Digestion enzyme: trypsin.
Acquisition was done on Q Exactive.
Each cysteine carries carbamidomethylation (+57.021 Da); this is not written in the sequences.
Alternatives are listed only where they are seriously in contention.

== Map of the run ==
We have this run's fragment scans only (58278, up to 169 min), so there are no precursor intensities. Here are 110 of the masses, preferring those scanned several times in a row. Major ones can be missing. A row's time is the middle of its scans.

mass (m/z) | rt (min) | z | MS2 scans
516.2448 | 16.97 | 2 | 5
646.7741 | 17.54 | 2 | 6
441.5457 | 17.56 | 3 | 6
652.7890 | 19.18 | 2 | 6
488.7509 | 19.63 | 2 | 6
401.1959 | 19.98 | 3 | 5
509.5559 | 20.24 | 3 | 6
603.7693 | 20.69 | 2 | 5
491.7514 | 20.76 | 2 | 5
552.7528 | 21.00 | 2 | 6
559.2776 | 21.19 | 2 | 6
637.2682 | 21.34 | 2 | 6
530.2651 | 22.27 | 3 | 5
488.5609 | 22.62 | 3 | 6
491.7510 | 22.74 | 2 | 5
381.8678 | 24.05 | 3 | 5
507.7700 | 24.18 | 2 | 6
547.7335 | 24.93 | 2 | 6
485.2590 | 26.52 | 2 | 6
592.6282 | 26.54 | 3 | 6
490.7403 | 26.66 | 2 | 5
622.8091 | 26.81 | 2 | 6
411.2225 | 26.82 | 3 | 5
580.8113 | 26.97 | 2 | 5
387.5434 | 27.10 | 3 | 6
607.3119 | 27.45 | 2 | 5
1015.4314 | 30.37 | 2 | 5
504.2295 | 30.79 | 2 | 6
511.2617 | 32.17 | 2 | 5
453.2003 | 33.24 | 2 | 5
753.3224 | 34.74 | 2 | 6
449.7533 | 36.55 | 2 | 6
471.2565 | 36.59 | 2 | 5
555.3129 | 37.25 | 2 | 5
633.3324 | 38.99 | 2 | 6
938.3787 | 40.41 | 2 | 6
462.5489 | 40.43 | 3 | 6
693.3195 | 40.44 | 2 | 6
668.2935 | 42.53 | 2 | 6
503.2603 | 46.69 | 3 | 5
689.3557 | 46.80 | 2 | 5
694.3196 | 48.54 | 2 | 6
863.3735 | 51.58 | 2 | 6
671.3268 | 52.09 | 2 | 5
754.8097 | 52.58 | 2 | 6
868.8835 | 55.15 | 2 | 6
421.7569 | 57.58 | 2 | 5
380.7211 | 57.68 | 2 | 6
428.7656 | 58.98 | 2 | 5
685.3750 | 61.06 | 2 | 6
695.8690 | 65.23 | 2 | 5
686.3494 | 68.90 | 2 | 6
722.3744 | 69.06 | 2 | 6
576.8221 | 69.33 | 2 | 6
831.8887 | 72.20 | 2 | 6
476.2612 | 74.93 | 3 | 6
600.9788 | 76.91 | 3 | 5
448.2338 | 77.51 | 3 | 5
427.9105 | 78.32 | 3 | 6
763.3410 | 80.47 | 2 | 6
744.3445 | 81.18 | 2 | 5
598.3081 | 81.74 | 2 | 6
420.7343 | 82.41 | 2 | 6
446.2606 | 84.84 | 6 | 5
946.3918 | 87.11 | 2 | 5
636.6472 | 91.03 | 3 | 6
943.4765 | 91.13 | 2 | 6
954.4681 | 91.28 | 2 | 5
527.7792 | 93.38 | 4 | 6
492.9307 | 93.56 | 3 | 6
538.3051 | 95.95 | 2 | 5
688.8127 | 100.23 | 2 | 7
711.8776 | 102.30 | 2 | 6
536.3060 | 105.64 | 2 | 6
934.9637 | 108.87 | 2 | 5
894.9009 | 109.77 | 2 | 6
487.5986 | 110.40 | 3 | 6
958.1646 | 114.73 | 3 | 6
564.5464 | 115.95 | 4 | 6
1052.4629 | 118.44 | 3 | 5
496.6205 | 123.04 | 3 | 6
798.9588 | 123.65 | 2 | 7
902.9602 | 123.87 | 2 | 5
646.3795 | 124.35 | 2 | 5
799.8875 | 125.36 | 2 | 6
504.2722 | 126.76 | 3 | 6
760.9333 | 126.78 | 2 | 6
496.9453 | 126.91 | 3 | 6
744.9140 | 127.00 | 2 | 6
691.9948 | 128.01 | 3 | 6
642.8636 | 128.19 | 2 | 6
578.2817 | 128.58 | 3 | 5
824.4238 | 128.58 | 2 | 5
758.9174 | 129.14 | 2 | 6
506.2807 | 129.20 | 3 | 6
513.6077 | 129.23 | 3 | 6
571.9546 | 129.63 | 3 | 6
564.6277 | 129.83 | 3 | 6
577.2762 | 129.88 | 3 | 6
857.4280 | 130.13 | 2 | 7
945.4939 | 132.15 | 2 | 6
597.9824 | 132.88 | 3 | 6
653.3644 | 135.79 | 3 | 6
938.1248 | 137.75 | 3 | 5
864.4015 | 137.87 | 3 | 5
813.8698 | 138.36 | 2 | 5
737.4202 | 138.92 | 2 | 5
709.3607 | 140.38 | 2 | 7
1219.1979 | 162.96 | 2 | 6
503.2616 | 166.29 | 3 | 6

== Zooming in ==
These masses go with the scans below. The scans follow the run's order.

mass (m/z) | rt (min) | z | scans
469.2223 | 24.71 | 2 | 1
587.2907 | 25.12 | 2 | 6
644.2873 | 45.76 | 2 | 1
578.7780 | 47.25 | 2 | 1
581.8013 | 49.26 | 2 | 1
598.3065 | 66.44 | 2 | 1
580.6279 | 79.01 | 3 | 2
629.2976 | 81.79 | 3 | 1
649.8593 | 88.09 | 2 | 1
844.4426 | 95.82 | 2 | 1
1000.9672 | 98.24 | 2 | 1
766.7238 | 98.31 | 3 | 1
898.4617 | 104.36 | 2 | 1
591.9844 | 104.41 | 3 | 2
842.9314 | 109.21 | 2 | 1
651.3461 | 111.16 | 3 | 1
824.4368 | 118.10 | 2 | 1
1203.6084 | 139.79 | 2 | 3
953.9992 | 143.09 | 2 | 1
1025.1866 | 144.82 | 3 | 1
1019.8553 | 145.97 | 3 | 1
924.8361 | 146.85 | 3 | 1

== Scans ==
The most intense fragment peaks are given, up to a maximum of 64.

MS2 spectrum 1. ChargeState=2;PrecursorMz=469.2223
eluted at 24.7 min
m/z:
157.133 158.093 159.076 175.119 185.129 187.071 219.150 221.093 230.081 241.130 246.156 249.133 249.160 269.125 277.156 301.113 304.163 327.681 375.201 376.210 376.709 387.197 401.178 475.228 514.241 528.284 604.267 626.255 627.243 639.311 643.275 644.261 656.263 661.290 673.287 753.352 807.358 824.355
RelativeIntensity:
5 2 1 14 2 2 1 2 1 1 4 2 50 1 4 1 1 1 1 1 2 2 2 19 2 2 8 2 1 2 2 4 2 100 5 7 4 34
Putative peptide: LYGEGNER [99%]
Peak identities: [(175.119, "y1"), (304.163, "y2"), (475.228, "y4"), (604.267, "y5"), (661.290, "y6"), (824.355, "y7"), (277.156, "b2"), (158.093, "y1-NH3"), (401.178, "y3-NH3"), (643.275, "y6-H2O"), (644.261, "y6-NH3"), (249.160, "a2"), (159.076, "int(GE-CO)"), (187.071, "int(GE)"), (221.093, "int(YG)"), (301.113, "int(EGN)")]

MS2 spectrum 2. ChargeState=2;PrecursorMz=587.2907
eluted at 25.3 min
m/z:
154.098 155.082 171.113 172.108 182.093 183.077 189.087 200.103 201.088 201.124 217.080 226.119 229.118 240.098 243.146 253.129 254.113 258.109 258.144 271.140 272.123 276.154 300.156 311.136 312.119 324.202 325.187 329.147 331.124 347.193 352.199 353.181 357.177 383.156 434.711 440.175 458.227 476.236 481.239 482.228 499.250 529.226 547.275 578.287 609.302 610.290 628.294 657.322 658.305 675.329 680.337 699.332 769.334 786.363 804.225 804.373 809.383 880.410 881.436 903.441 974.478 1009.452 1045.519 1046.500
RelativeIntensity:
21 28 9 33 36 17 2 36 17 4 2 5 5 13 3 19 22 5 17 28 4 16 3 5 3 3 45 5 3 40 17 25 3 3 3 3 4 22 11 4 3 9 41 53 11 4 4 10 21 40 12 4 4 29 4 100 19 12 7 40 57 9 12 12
Putative peptide: QAAVEQAEAEK [99%]
Peak identities: [(276.154, "y2"), (347.193, "y3"), (476.236, "y4"), (547.275, "y5"), (675.329, "y6"), (804.373, "y7"), (903.441, "y8"), (974.478, "y9"), (1045.519, "y10"), (200.103, "b2"), (271.140, "b3"), (499.250, "b5"), (258.144, "y2-H2O"), (458.227, "y4-H2O"), (657.322, "y6-H2O"), (658.305, "y6-NH3"), (786.363, "y7-H2O"), (182.093, "b2-H2O"), (183.077, "b2-NH3"), (253.129, "b3-H2O"), (254.113, "b3-NH3"), (352.199, "b4-H2O"), (353.181, "b4-NH3"), (481.239, "b5-H2O"), (482.228, "b5-NH3"), (609.302, "b6-H2O"), (610.290, "b6-NH3"), (680.337, "b7-H2O"), (809.383, "b8-H2O"), (880.410, "b9-H2O"), (1009.452, "b10-H2O"), (172.108, "a2"), (243.146, "a3"), (578.287, "parent-H2O++"), (171.113, "int(AV)"), (201.088, "int(AE)"), (201.124, "int(VE-CO)"), (229.118, "int(VE)"), (240.098, "int(EQ-H2O)"), (258.109, "int(EQ)"), (272.123, "int(AEA)"), (300.156, "int(AVE)"), (311.136, "int(EQA-H2O)"), (329.147, "int(EQA)"), (357.177, "int(VEQ)")]

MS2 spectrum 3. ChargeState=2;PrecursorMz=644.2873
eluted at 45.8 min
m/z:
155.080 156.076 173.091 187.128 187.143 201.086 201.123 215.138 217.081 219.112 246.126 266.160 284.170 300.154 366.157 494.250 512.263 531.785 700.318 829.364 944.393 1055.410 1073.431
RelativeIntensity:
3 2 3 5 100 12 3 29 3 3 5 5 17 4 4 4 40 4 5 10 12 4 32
Putative peptide: TIEDEGMPMHK [99%]
Peak identities: [(284.170, "y2"), (512.263, "y4"), (700.318, "y6"), (829.364, "y7"), (944.393, "y8"), (1073.431, "y9"), (215.138, "b2"), (266.160, "y2-H2O"), (494.250, "y4-H2O"), (1055.410, "y9-H2O"), (187.143, "a2"), (366.157, "int(PMH)")]

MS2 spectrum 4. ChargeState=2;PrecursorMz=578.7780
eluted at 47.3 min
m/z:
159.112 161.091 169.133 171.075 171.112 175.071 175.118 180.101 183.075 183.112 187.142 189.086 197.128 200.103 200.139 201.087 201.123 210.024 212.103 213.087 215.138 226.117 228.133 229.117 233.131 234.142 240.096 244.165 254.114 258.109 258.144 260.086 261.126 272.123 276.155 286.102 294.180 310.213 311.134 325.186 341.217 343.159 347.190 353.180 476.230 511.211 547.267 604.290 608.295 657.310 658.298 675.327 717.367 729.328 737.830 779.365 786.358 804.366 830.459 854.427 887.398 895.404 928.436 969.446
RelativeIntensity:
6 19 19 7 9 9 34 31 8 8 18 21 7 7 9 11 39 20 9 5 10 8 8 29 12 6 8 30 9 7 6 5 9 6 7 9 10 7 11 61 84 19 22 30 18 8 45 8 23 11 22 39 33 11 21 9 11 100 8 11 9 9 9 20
Compared with scan 2, the neutral mass is about 17.03 Da lighter. The peaks in common include scan 2's y2, y3, y4, y5, y6 and y7. Moved by the same mass: scan 2's b2 to 183.075, b3 to 254.114.
Putative peptide: (-17.03)-QAAVEQAEAEK [99%]
Peak identities: [(276.155, "y2"), (347.190, "y3"), (476.230, "y4"), (547.267, "y5"), (675.327, "y6"), (804.366, "y7"), (183.075, "b2"), (254.114, "b3"), (353.180, "b4"), (258.144, "y2-H2O"), (657.310, "y6-H2O"), (658.298, "y6-NH3"), (786.358, "y7-H2O"), (226.117, "a3"), (325.186, "a4"), (272.123, "int(AEA)")]

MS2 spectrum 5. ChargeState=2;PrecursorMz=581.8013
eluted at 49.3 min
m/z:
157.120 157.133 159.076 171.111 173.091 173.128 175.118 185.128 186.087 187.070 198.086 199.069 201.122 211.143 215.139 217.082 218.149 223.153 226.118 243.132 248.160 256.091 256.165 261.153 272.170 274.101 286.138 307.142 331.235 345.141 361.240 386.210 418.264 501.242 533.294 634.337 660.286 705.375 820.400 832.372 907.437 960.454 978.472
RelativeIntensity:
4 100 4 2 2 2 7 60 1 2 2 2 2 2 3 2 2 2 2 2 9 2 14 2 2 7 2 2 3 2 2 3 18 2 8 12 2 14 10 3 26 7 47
Putative peptide: AIASDATDGLTK [99%]
Peak identities: [(248.160, "y2"), (361.240, "y3"), (418.264, "y4"), (533.294, "y5"), (634.337, "y6"), (705.375, "y7"), (820.400, "y8"), (907.437, "y9"), (978.472, "y10"), (185.128, "b2"), (256.165, "b3"), (960.454, "y10-H2O"), (157.133, "a2"), (159.076, "int(AS)"), (171.111, "int(GL)"), (173.091, "int(AT)"), (187.070, "int(DA)"), (199.069, "int(TD-H2O)"), (215.139, "int(LT)"), (217.082, "int(TD)"), (256.091, "int(ASD-H2O)"), (274.101, "int(ASD)"), (286.138, "int(DGL)"), (345.141, "int(ASDA)")]

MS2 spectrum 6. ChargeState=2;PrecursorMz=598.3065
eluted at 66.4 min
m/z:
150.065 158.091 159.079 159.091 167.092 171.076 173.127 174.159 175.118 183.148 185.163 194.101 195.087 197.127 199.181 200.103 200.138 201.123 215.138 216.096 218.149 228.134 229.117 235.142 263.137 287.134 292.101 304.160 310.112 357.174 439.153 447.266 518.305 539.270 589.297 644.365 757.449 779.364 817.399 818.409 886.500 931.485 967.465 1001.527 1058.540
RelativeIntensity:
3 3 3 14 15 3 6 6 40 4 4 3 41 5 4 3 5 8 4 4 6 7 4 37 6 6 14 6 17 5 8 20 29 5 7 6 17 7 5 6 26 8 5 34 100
Putative peptide: HGDELNLIER [99%]
Peak identities: [(175.118, "y1"), (304.160, "y2"), (644.365, "y5"), (757.449, "y6"), (886.500, "y7"), (1001.527, "y8"), (1058.540, "y9"), (195.087, "b2"), (310.112, "b3"), (439.153, "b4"), (779.364, "b7"), (158.091, "y1-NH3"), (287.134, "y2-NH3"), (292.101, "b3-H2O"), (167.092, "a2"), (589.297, "parent-H2O++"), (200.138, "int(LN-CO)"), (228.134, "int(LN)"), (357.174, "int(ELN)")]

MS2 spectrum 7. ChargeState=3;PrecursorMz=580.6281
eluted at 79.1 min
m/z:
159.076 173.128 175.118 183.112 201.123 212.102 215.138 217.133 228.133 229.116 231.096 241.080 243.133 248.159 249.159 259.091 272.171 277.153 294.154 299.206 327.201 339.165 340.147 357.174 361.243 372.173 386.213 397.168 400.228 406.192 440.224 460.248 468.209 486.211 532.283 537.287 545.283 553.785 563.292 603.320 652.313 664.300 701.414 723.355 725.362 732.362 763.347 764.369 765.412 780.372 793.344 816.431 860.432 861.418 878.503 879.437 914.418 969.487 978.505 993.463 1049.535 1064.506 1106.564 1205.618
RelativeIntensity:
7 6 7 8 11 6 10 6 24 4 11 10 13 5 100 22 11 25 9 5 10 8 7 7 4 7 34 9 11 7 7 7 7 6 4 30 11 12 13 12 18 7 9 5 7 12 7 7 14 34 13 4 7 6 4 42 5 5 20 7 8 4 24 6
Putative peptide: unidentified

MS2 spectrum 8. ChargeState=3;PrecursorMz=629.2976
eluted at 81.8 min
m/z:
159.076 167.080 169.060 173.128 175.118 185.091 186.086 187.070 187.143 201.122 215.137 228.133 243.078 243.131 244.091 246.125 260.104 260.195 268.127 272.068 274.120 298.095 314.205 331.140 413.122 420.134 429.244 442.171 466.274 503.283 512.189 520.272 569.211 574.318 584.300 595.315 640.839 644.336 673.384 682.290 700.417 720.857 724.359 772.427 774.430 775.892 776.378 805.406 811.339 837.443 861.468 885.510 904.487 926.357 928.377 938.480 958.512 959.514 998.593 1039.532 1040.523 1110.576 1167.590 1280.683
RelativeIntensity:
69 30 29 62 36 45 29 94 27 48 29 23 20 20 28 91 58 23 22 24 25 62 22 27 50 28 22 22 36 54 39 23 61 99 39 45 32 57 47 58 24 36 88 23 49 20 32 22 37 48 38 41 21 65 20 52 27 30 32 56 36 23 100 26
Putative peptide: GEMQCIGATTLEEYRK [99%]
Peak identities: [(466.274, "y3"), (595.315, "y4"), (724.359, "y5"), (837.443, "y6"), (938.480, "y7"), (1039.532, "y8"), (520.272, "y8++"), (1110.576, "y9"), (1167.590, "y10"), (584.300, "y10++"), (1280.683, "y11"), (640.839, "y11++"), (720.857, "y12++"), (187.070, "b2"), (776.378, "y13-NH3++"), (169.060, "b2-H2O"), (159.076, "a2"), (331.140, "int(CIG)"), (420.134, "int(MQC)")]

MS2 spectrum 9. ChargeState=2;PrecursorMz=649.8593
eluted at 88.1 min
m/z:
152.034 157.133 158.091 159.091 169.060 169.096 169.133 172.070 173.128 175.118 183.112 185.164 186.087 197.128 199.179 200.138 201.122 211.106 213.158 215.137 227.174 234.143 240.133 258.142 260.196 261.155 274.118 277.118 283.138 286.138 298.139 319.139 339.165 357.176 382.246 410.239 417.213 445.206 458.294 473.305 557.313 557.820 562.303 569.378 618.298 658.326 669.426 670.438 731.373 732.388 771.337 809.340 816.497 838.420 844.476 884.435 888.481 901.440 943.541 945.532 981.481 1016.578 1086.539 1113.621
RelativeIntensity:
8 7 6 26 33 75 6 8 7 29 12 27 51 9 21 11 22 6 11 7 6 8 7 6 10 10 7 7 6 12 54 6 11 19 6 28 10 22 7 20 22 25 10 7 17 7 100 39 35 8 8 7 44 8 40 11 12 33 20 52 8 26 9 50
Putative peptide: GQPAEFPVGGVIK [95%]
Peak identities: [(260.196, "y2"), (473.305, "y5"), (669.426, "y7"), (816.497, "y8"), (945.532, "y9"), (1016.578, "y10"), (1113.621, "y11"), (557.313, "y11++"), (186.087, "b2"), (283.138, "b3"), (169.060, "b2-NH3"), (158.091, "a2"), (298.139, "int(PAE)"), (410.239, "int(PVGGV)"), (445.206, "int(PAEF)"), (557.820, "y11++ isotope")]

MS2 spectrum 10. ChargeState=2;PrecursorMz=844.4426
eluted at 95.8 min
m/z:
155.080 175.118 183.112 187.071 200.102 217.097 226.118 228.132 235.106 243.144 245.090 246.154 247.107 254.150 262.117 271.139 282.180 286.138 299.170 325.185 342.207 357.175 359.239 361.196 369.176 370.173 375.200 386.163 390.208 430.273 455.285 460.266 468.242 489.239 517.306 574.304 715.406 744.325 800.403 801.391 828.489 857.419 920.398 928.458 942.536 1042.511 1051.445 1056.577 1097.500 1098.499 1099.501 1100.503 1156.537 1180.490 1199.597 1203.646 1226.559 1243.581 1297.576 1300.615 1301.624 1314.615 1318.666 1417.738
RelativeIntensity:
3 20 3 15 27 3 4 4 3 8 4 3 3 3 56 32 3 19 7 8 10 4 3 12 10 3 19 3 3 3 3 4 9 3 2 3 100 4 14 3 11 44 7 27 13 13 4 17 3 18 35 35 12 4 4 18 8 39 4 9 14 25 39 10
Putative peptide: GAAAVDFNNIPTSAIAR [99%]
Peak identities: [(175.118, "y1"), (246.154, "y2"), (359.239, "y3"), (430.273, "y4"), (517.306, "y5"), (715.406, "y7"), (828.489, "y8"), (942.536, "y9"), (1056.577, "y10"), (1203.646, "y11"), (1318.666, "y12"), (1417.738, "y13"), (200.102, "b3"), (271.139, "b4"), (243.144, "a4"), (286.138, "int(AVD)"), (325.185, "int(NIP)"), (357.175, "int(AAVD)"), (489.239, "int(FNNI)")]

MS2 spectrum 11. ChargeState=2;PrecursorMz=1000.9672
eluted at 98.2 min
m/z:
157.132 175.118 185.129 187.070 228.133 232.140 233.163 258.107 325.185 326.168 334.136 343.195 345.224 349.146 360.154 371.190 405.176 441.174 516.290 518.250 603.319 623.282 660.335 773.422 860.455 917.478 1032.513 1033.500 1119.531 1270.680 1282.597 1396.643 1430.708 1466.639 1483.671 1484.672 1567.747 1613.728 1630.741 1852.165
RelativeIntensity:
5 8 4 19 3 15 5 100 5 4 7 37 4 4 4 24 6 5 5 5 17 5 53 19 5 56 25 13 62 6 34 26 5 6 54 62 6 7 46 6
Putative peptide: ADAIFSNYSDGSLGSGNLGR [99%]
Peak identities: [(175.118, "y1"), (232.140, "y2"), (345.224, "y3"), (516.290, "y5"), (603.319, "y6"), (660.335, "y7"), (773.422, "y8"), (860.455, "y9"), (917.478, "y10"), (1032.513, "y11"), (1119.531, "y12"), (1282.597, "y13"), (1396.643, "y14"), (1483.671, "y15"), (1630.741, "y16"), (187.070, "b2"), (258.107, "b3"), (371.190, "b4"), (1466.639, "y15-NH3"), (1613.728, "y16-NH3"), (343.195, "a4"), (157.132, "int(AI-CO)"), (185.129, "int(AI)"), (228.133, "int(NL)"), (349.146, "int(FSN)"), (1484.672, "y15 isotope")]

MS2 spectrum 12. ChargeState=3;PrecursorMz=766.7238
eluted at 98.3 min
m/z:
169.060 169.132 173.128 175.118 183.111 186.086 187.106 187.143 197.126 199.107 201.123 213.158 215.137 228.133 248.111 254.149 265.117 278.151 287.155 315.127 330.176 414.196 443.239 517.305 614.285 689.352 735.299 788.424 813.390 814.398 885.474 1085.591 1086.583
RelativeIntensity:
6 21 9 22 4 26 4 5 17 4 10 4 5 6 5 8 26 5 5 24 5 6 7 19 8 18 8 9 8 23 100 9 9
Putative peptide: GQEVIDQDNTITVPVGDATLGR [90%]
Peak identities: [(175.118, "y1"), (517.305, "y5"), (689.352, "y7"), (788.424, "y8"), (885.474, "y9"), (443.239, "y9++"), (1085.591, "y11"), (186.086, "b2"), (315.127, "b3"), (414.196, "b4"), (169.060, "b2-NH3"), (169.132, "int(VP-CO)"), (173.128, "int(TV-CO)"), (183.111, "int(TV-H2O)"), (187.143, "int(TI-CO)"), (197.126, "int(VP)"), (201.123, "int(TV)"), (213.158, "int(VI)"), (215.137, "int(TI)"), (254.149, "int(PVG)")]

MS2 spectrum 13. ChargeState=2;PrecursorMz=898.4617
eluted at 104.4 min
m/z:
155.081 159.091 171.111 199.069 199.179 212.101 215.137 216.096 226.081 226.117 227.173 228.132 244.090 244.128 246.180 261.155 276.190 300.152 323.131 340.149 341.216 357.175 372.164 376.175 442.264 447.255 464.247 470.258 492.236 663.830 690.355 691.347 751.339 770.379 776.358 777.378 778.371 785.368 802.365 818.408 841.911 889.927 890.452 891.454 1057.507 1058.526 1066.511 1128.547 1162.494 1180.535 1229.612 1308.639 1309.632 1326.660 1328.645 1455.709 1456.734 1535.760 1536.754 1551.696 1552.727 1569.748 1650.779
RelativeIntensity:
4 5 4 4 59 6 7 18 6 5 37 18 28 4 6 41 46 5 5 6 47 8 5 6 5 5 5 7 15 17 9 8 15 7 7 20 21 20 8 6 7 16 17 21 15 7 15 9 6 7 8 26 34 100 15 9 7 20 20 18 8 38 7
Putative peptide: IINEPTAAAIAYGLDNK, carrying a sodium ion in place of a proton (+21.982 Da) at an undetermined site [90%]
Peak identities: [(261.155, "y2"), (802.365, "y7"), (1057.507, "y10"), (1128.547, "y11"), (1229.612, "y12"), (1326.660, "y13"), (663.830, "y13++"), (1455.709, "y14"), (1569.748, "y15"), (785.368, "y15++"), (841.911, "y16++"), (227.173, "b2"), (341.216, "b3"), (470.258, "b4"), (1535.760, "b15"), (244.128, "y2-NH3"), (1308.639, "y13-H2O"), (1309.632, "y13-NH3"), (1552.727, "y15-NH3"), (776.358, "y15-H2O++"), (199.179, "a2"), (442.264, "a4"), (889.927, "parent-NH3++"), (171.111, "int(GL)"), (216.096, "int(NE-CO)"), (226.081, "int(NE-H2O)"), (228.132, "int(IN)"), (244.090, "int(NE)"), (357.175, "int(INE)"), (1536.754, "b15 isotope")]

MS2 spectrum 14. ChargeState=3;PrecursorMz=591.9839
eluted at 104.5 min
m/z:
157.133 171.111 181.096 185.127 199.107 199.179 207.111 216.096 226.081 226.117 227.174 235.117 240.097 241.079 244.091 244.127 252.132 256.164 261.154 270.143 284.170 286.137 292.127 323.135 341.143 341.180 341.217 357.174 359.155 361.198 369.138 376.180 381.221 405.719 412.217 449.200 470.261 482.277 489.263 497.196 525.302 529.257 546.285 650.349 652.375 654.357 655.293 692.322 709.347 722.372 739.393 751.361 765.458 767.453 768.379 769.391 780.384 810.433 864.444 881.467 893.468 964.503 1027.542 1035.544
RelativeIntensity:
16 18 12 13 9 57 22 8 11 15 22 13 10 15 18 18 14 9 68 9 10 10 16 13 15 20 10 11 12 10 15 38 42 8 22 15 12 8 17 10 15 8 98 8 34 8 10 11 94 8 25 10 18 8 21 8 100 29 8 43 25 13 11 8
Relative to scan 13, the neutral mass is about 21.98 Da lighter. Recurring here: scan 13's b2, b3, b4 and y2. Moved by the same mass: that scan's y7 to 780.384, y10 to 1035.544.
Putative peptide: IINEPTAAAIAYGLDNK [99%]
Peak identities: [(261.154, "y2"), (376.180, "y3"), (489.263, "y4"), (546.285, "y5"), (709.347, "y6"), (780.384, "y7"), (893.468, "y8"), (964.503, "y9"), (1035.544, "y10"), (227.174, "b2"), (341.217, "b3"), (470.261, "b4"), (739.393, "b7"), (810.433, "b8"), (881.467, "b9"), (244.127, "y2-NH3"), (359.155, "y3-NH3"), (529.257, "y5-NH3"), (692.322, "y6-NH3"), (650.349, "b6-H2O"), (722.372, "b7-NH3"), (864.444, "b9-NH3"), (199.179, "a2"), (157.133, "int(AI-CO)"), (171.111, "int(GL)"), (181.096, "int(PT-H2O)"), (185.127, "int(AI)"), (199.107, "int(PT)"), (216.096, "int(NE-CO)"), (226.081, "int(NE-H2O)"), (244.091, "int(NE)"), (252.132, "int(PTA-H2O)"), (256.164, "int(AAI)"), (270.143, "int(PTA)"), (286.137, "int(GLD)"), (292.127, "int(AYG)"), (323.135, "int(NEP-H2O)"), (341.143, "int(NEP)"), (341.180, "int(PTAA)"), (357.174, "int(INE)"), (412.217, "int(PTAAA)"), (449.200, "int(YGLD)"), (525.302, "int(PTAAAI)")]

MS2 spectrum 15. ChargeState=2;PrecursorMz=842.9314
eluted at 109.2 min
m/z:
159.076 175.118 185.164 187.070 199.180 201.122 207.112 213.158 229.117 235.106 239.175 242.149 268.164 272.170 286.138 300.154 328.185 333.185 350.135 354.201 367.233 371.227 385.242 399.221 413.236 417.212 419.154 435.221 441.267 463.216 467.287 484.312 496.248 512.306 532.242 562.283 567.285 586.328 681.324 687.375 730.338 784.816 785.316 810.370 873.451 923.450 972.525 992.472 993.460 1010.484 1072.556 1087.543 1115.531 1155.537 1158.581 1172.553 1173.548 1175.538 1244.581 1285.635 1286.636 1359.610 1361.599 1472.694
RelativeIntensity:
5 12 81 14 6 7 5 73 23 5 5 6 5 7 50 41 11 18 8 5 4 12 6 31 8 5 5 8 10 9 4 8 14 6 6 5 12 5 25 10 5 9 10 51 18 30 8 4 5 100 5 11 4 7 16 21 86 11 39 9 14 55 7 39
Putative peptide: LVLDAYSIENAYGTR [99%]
Peak identities: [(175.118, "y1"), (333.185, "y3"), (496.248, "y4"), (567.285, "y5"), (681.324, "y6"), (810.370, "y7"), (923.450, "y8"), (1010.484, "y9"), (1173.548, "y10"), (1244.581, "y11"), (1359.610, "y12"), (1472.694, "y13"), (213.158, "b2"), (441.267, "b4"), (512.306, "b5"), (992.472, "y9-H2O"), (993.460, "y9-NH3"), (1155.537, "y10-H2O"), (185.164, "a2"), (484.312, "a5"), (159.076, "int(GT)"), (187.070, "int(DA)"), (201.122, "int(SI)"), (207.112, "int(AY-CO)"), (229.117, "int(LD)"), (235.106, "int(AY)"), (300.154, "int(LDA)"), (328.185, "int(VLD)"), (350.135, "int(DAY)"), (399.221, "int(VLDA)"), (435.221, "int(AYSI)"), (463.216, "int(LDAY)")]

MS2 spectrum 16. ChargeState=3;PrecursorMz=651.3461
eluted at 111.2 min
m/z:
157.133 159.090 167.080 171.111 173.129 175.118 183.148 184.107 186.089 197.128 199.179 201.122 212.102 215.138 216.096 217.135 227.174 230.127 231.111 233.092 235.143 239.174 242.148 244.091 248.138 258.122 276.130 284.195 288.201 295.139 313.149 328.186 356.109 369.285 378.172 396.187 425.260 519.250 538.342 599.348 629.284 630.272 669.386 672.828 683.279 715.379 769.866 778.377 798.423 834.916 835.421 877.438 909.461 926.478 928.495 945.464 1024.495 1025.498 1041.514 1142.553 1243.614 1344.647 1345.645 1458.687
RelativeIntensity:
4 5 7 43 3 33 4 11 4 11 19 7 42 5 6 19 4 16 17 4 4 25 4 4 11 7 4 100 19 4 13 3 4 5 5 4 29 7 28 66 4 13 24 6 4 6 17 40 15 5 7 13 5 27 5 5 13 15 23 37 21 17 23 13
Putative peptide: GLLLPNTTTDQEMLHIR [99%]
Peak identities: [(175.118, "y1"), (288.201, "y2"), (425.260, "y3"), (538.342, "y4"), (669.386, "y5"), (798.423, "y6"), (926.478, "y7"), (1041.514, "y8"), (1142.553, "y9"), (1344.647, "y11"), (672.828, "y11++"), (1458.687, "y12"), (778.377, "y13++"), (834.916, "y14++"), (171.111, "b2"), (284.195, "b3"), (909.461, "y7-NH3"), (769.866, "y13-NH3++"), (184.107, "int(PN-CO)"), (199.179, "int(LL-CO)"), (212.102, "int(PN)"), (216.096, "int(NT)"), (227.174, "int(LL)"), (244.091, "int(DQ)"), (295.139, "int(PNT-H2O)"), (313.149, "int(PNT)"), (630.272, "int(PNTTTD)"), (835.421, "y14++ isotope"), (1345.645, "y11 isotope")]

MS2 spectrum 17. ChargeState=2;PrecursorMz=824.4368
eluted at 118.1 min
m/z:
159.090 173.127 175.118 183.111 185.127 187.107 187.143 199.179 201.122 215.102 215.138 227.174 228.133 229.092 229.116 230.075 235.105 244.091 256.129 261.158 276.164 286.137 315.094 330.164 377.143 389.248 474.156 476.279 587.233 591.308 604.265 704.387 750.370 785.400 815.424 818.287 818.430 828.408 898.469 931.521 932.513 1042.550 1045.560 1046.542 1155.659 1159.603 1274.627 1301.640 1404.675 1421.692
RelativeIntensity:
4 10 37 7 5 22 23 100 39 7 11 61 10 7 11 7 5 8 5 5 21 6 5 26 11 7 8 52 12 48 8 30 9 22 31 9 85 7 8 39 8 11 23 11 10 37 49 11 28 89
Putative peptide: IIFDNNLNIDSITR [99%]
Peak identities: [(175.118, "y1"), (276.164, "y2"), (389.248, "y3"), (476.279, "y4"), (591.308, "y5"), (704.387, "y6"), (818.430, "y7"), (931.521, "y8"), (1045.560, "y9"), (1159.603, "y10"), (1274.627, "y11"), (1421.692, "y12"), (227.174, "b2"), (1404.675, "y12-NH3"), (199.179, "a2"), (815.424, "parent-H2O++"), (173.127, "int(SI-CO)"), (183.111, "int(SI-H2O)"), (187.143, "int(IT-CO)"), (201.122, "int(SI)"), (215.138, "int(IT)"), (228.133, "int(NL)"), (229.092, "int(NN)"), (229.116, "int(ID)"), (230.075, "int(DN)"), (261.158, "int(IF)"), (377.143, "int(FDN)")]

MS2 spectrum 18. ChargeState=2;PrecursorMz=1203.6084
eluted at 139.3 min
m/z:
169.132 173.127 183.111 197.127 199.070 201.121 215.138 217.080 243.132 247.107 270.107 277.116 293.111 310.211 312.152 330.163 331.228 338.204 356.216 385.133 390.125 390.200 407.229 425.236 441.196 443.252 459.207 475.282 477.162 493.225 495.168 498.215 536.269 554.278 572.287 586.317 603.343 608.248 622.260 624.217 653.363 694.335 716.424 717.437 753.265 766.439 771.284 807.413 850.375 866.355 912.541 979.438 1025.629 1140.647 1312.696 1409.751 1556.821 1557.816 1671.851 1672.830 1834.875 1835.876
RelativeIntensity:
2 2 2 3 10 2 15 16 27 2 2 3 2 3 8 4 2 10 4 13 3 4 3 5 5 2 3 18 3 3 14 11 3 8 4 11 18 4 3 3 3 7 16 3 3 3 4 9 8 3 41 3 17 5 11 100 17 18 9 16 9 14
Putative peptide: ELLSEYDFPGDDLPVIQGSALK [99%]
Peak identities: [(331.228, "y3"), (475.282, "y5"), (603.343, "y6"), (716.424, "y7"), (912.541, "y9"), (1025.629, "y10"), (1140.647, "y11"), (1312.696, "y13"), (1409.751, "y14"), (1556.821, "y15"), (1671.851, "y16"), (243.132, "b2"), (356.216, "b3"), (443.252, "b4"), (572.287, "b5"), (850.375, "b7"), (586.317, "y6-NH3"), (338.204, "b3-H2O"), (425.236, "b4-H2O"), (554.278, "b5-H2O"), (979.438, "b8-H2O"), (215.138, "a2"), (169.132, "int(PV-CO)"), (173.127, "int(LS-CO)"), (183.111, "int(LS-H2O)"), (197.127, "int(PV)"), (199.070, "int(SE-H2O)"), (201.121, "int(LS)"), (217.080, "int(SE)"), (270.107, "int(PGD)"), (293.111, "int(EY)"), (310.211, "int(LPV)"), (312.152, "int(LSE-H2O)"), (330.163, "int(LSE)"), (385.133, "int(PGDD)"), (441.196, "int(DDLP)"), (493.225, "int(LSEY)"), (495.168, "int(SEYD)"), (498.215, "int(PGDDL)"), (1557.816, "y15 isotope")]

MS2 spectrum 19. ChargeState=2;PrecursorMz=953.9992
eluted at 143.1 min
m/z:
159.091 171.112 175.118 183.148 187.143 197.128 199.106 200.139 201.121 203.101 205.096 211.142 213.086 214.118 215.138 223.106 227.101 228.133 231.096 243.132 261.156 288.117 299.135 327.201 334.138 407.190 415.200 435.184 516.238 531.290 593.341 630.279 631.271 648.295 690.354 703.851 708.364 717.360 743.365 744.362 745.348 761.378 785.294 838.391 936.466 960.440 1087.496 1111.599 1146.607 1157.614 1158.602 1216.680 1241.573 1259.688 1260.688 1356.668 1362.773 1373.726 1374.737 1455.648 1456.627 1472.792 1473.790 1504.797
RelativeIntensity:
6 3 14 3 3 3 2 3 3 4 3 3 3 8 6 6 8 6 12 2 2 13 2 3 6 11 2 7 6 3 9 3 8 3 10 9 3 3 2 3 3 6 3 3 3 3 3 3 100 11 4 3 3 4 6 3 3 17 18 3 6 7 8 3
Putative peptide: TEGFVNIPIVEDTFAVR [99%]
Peak identities: [(175.118, "y1"), (593.341, "y5"), (708.364, "y6"), (936.466, "y8"), (1146.607, "y10"), (1259.688, "y11"), (1373.726, "y12"), (1472.792, "y13"), (231.096, "b2"), (288.117, "b3"), (435.184, "b4"), (648.295, "b6"), (761.378, "b7"), (690.354, "y6-H2O"), (213.086, "b2-H2O"), (516.238, "b5-H2O"), (630.279, "b6-H2O"), (631.271, "b6-NH3"), (743.365, "b7-H2O"), (203.101, "a2"), (407.190, "a4"), (171.112, "int(AV)"), (183.148, "int(IP-CO)"), (200.139, "int(NI-CO)"), (205.096, "int(GF)"), (211.142, "int(IP)"), (214.118, "int(VN)"), (228.133, "int(NI)"), (327.201, "int(VNI)"), (334.138, "int(EGF)"), (1374.737, "y12 isotope"), (1473.790, "y13 isotope")]

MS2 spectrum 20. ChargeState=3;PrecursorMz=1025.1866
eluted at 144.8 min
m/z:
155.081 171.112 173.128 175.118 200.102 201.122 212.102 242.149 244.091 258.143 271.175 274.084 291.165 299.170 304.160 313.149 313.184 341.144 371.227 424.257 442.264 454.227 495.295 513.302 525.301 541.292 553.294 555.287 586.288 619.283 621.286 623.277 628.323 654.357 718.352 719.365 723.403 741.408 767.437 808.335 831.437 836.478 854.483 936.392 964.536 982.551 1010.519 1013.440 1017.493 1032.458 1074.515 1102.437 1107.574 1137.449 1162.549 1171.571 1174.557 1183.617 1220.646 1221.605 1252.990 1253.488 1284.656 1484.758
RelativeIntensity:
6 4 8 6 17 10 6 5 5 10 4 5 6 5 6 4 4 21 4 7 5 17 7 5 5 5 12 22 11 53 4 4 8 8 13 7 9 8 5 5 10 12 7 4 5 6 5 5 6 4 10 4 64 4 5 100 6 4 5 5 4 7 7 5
Putative peptide: TVGLAADLLQSMGM(+15.99)SVAQLPGGEIVPAM(+15.99)ER [50%] / TVGLAADLLQSM(+15.99)GMSVAQLPGGEIVPAM(+15.99)ER [50%]
Peak identities, taking the likeliest candidate: [(175.118, "y1"), (304.160, "y2"), (619.283, "y5"), (718.352, "y6"), (831.437, "y7"), (1017.493, "y9"), (1074.515, "y10"), (1171.571, "y11"), (586.288, "y11++"), (1284.656, "y12"), (201.122, "b2"), (258.143, "b3"), (371.227, "b4"), (442.264, "b5"), (513.302, "b6"), (628.323, "b7"), (741.408, "b8"), (854.483, "b9"), (982.551, "b10"), (555.287, "y5-CH4SO"), (654.357, "y6-CH4SO"), (767.437, "y7-CH4SO"), (1010.519, "y10-CH4SO"), (1107.574, "y11-CH4SO"), (424.257, "b5-H2O"), (495.295, "b6-H2O"), (723.403, "b8-H2O"), (836.478, "b9-H2O"), (964.536, "b10-H2O"), (173.128, "a2"), (155.081, "int(PG)"), (171.112, "int(GL)"), (200.102, "int(AQ)"), (212.102, "int(PGG)"), (242.149, "int(LQ)"), (244.091, "int(GGE)"), (299.170, "int(VAQ)"), (313.184, "int(AQL)"), (341.144, "int(PGGE)"), (454.227, "int(PGGEI)"), (553.294, "int(PGGEIV)")]

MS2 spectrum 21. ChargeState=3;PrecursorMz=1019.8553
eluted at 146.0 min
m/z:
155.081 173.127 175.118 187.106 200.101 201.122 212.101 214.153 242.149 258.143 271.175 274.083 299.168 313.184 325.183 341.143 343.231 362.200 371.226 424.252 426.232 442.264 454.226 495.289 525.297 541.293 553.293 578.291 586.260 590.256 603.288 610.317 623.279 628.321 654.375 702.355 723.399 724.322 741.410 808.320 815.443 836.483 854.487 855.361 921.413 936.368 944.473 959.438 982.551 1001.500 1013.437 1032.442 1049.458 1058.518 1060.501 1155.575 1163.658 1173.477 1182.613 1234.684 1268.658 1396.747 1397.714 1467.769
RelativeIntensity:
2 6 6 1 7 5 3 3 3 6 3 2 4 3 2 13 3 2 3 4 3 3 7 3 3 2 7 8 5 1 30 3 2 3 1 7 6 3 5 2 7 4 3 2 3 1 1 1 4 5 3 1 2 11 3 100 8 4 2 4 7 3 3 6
Putative peptide: TVGLAADLLQSMGM(+15.99)SVAQLPGGEIVPAMER [85%] / TVGLAADLLQSM(+15.99)GMSVAQLPGGEIVPAMER [15%]
Peak identities, taking the likeliest candidate: [(175.118, "y1"), (603.288, "y5"), (702.355, "y6"), (815.443, "y7"), (944.473, "y8"), (1001.500, "y9"), (1058.518, "y10"), (1155.575, "y11"), (578.291, "y11++"), (1268.658, "y12"), (201.122, "b2"), (258.143, "b3"), (371.226, "b4"), (442.264, "b5"), (628.321, "b7"), (741.410, "b8"), (854.487, "b9"), (982.551, "b10"), (586.260, "y5-NH3"), (424.252, "b5-H2O"), (495.289, "b6-H2O"), (610.317, "b7-H2O"), (723.399, "b8-H2O"), (836.483, "b9-H2O"), (1182.613, "b12-H2O"), (173.127, "a2"), (343.231, "a4"), (155.081, "int(PG)"), (187.106, "int(SV)"), (200.101, "int(AQ)"), (212.101, "int(PGG)"), (214.153, "int(LQ-CO)"), (242.149, "int(LQ)"), (299.168, "int(VAQ)"), (313.184, "int(AQL)"), (325.183, "int(LPGG)"), (341.143, "int(PGGE)"), (454.226, "int(PGGEI)"), (553.293, "int(PGGEIV)")]

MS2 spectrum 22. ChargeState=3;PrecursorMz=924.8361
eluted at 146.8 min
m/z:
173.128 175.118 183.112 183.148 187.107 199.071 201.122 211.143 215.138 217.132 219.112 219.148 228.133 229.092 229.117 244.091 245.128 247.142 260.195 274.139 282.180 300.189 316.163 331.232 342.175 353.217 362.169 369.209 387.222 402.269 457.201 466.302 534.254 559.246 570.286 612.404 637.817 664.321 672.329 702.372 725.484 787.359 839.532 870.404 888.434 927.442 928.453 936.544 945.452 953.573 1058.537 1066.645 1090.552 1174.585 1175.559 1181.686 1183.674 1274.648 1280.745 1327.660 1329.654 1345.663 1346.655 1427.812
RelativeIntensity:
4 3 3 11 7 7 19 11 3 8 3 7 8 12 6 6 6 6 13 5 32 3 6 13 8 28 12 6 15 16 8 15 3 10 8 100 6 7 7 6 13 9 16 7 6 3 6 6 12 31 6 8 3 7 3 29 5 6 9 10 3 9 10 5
Putative peptide: ISVSPFANEIDTAFVDINNIPIAAIK [99%]
Peak identities: [(260.195, "y2"), (331.232, "y3"), (402.269, "y4"), (612.404, "y6"), (725.484, "y7"), (839.532, "y8"), (953.573, "y9"), (1066.645, "y10"), (1181.686, "y11"), (1280.745, "y12"), (1427.812, "y13"), (201.122, "b2"), (300.189, "b3"), (387.222, "b4"), (702.372, "b7"), (945.452, "b9"), (1058.537, "b10"), (1345.663, "b13"), (936.544, "y9-NH3"), (183.112, "b2-H2O"), (282.180, "b3-H2O"), (369.209, "b4-H2O"), (927.442, "b9-H2O"), (1327.660, "b13-H2O"), (173.128, "a2"), (183.148, "int(IP-CO)"), (187.107, "int(SV)"), (211.143, "int(IP)"), (217.132, "int(PF-CO)"), (219.112, "int(FA)"), (219.148, "int(FV-CO)"), (228.133, "int(IN)"), (229.092, "int(NN)"), (229.117, "int(ID)"), (244.091, "int(NE)"), (245.128, "int(PF)"), (247.142, "int(FV)"), (274.139, "int(SVS)"), (316.163, "int(PFA)"), (342.175, "int(INN)"), (353.217, "int(PIAA)"), (362.169, "int(FVD)"), (457.201, "int(DINN)"), (466.302, "int(PIAAI)"), (559.246, "int(PFANE)"), (672.329, "int(PFANEI)"), (1346.655, "b13 isotope")]

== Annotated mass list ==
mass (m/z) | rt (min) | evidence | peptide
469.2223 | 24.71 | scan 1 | LYGEGNER
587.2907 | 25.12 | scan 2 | QAAVEQAEAEK
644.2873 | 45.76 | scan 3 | TIEDEGMPMHK
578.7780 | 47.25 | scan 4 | (-17.03)-QAAVEQAEAEK
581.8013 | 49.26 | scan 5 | AIASDATDGLTK
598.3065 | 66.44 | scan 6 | HGDELNLIER
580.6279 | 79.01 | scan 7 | unlabelled
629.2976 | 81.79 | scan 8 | GEMQCIGATTLEEYRK
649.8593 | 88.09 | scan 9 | GQPAEFPVGGVIK
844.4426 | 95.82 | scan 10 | GAAAVDFNNIPTSAIAR
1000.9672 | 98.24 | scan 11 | ADAIFSNYSDGSLGSGNLGR
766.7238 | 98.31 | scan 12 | GQEVIDQDNTITVPVGDATLGR
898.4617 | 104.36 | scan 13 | IINEPTAAAIAYGLDNK and a sodium ion in place of a proton (+21.982 Da), position not fixed by the fragments
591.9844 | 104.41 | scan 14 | IINEPTAAAIAYGLDNK
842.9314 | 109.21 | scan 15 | LVLDAYSIENAYGTR
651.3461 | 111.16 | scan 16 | GLLLPNTTTDQEMLHIR
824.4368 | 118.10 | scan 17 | IIFDNNLNIDSITR
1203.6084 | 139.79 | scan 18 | ELLSEYDFPGDDLPVIQGSALK
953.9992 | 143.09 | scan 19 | TEGFVNIPIVEDTFAVR
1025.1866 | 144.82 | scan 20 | TVGLAADLLQSMGM(+15.99)SVAQLPGGEIVPAM(+15.99)ER (site uncertain)
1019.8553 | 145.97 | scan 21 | TVGLAADLLQSMGM(+15.99)SVAQLPGGEIVPAMER (site uncertain)
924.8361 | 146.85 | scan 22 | ISVSPFANEIDTAFVDINNIPIAAIK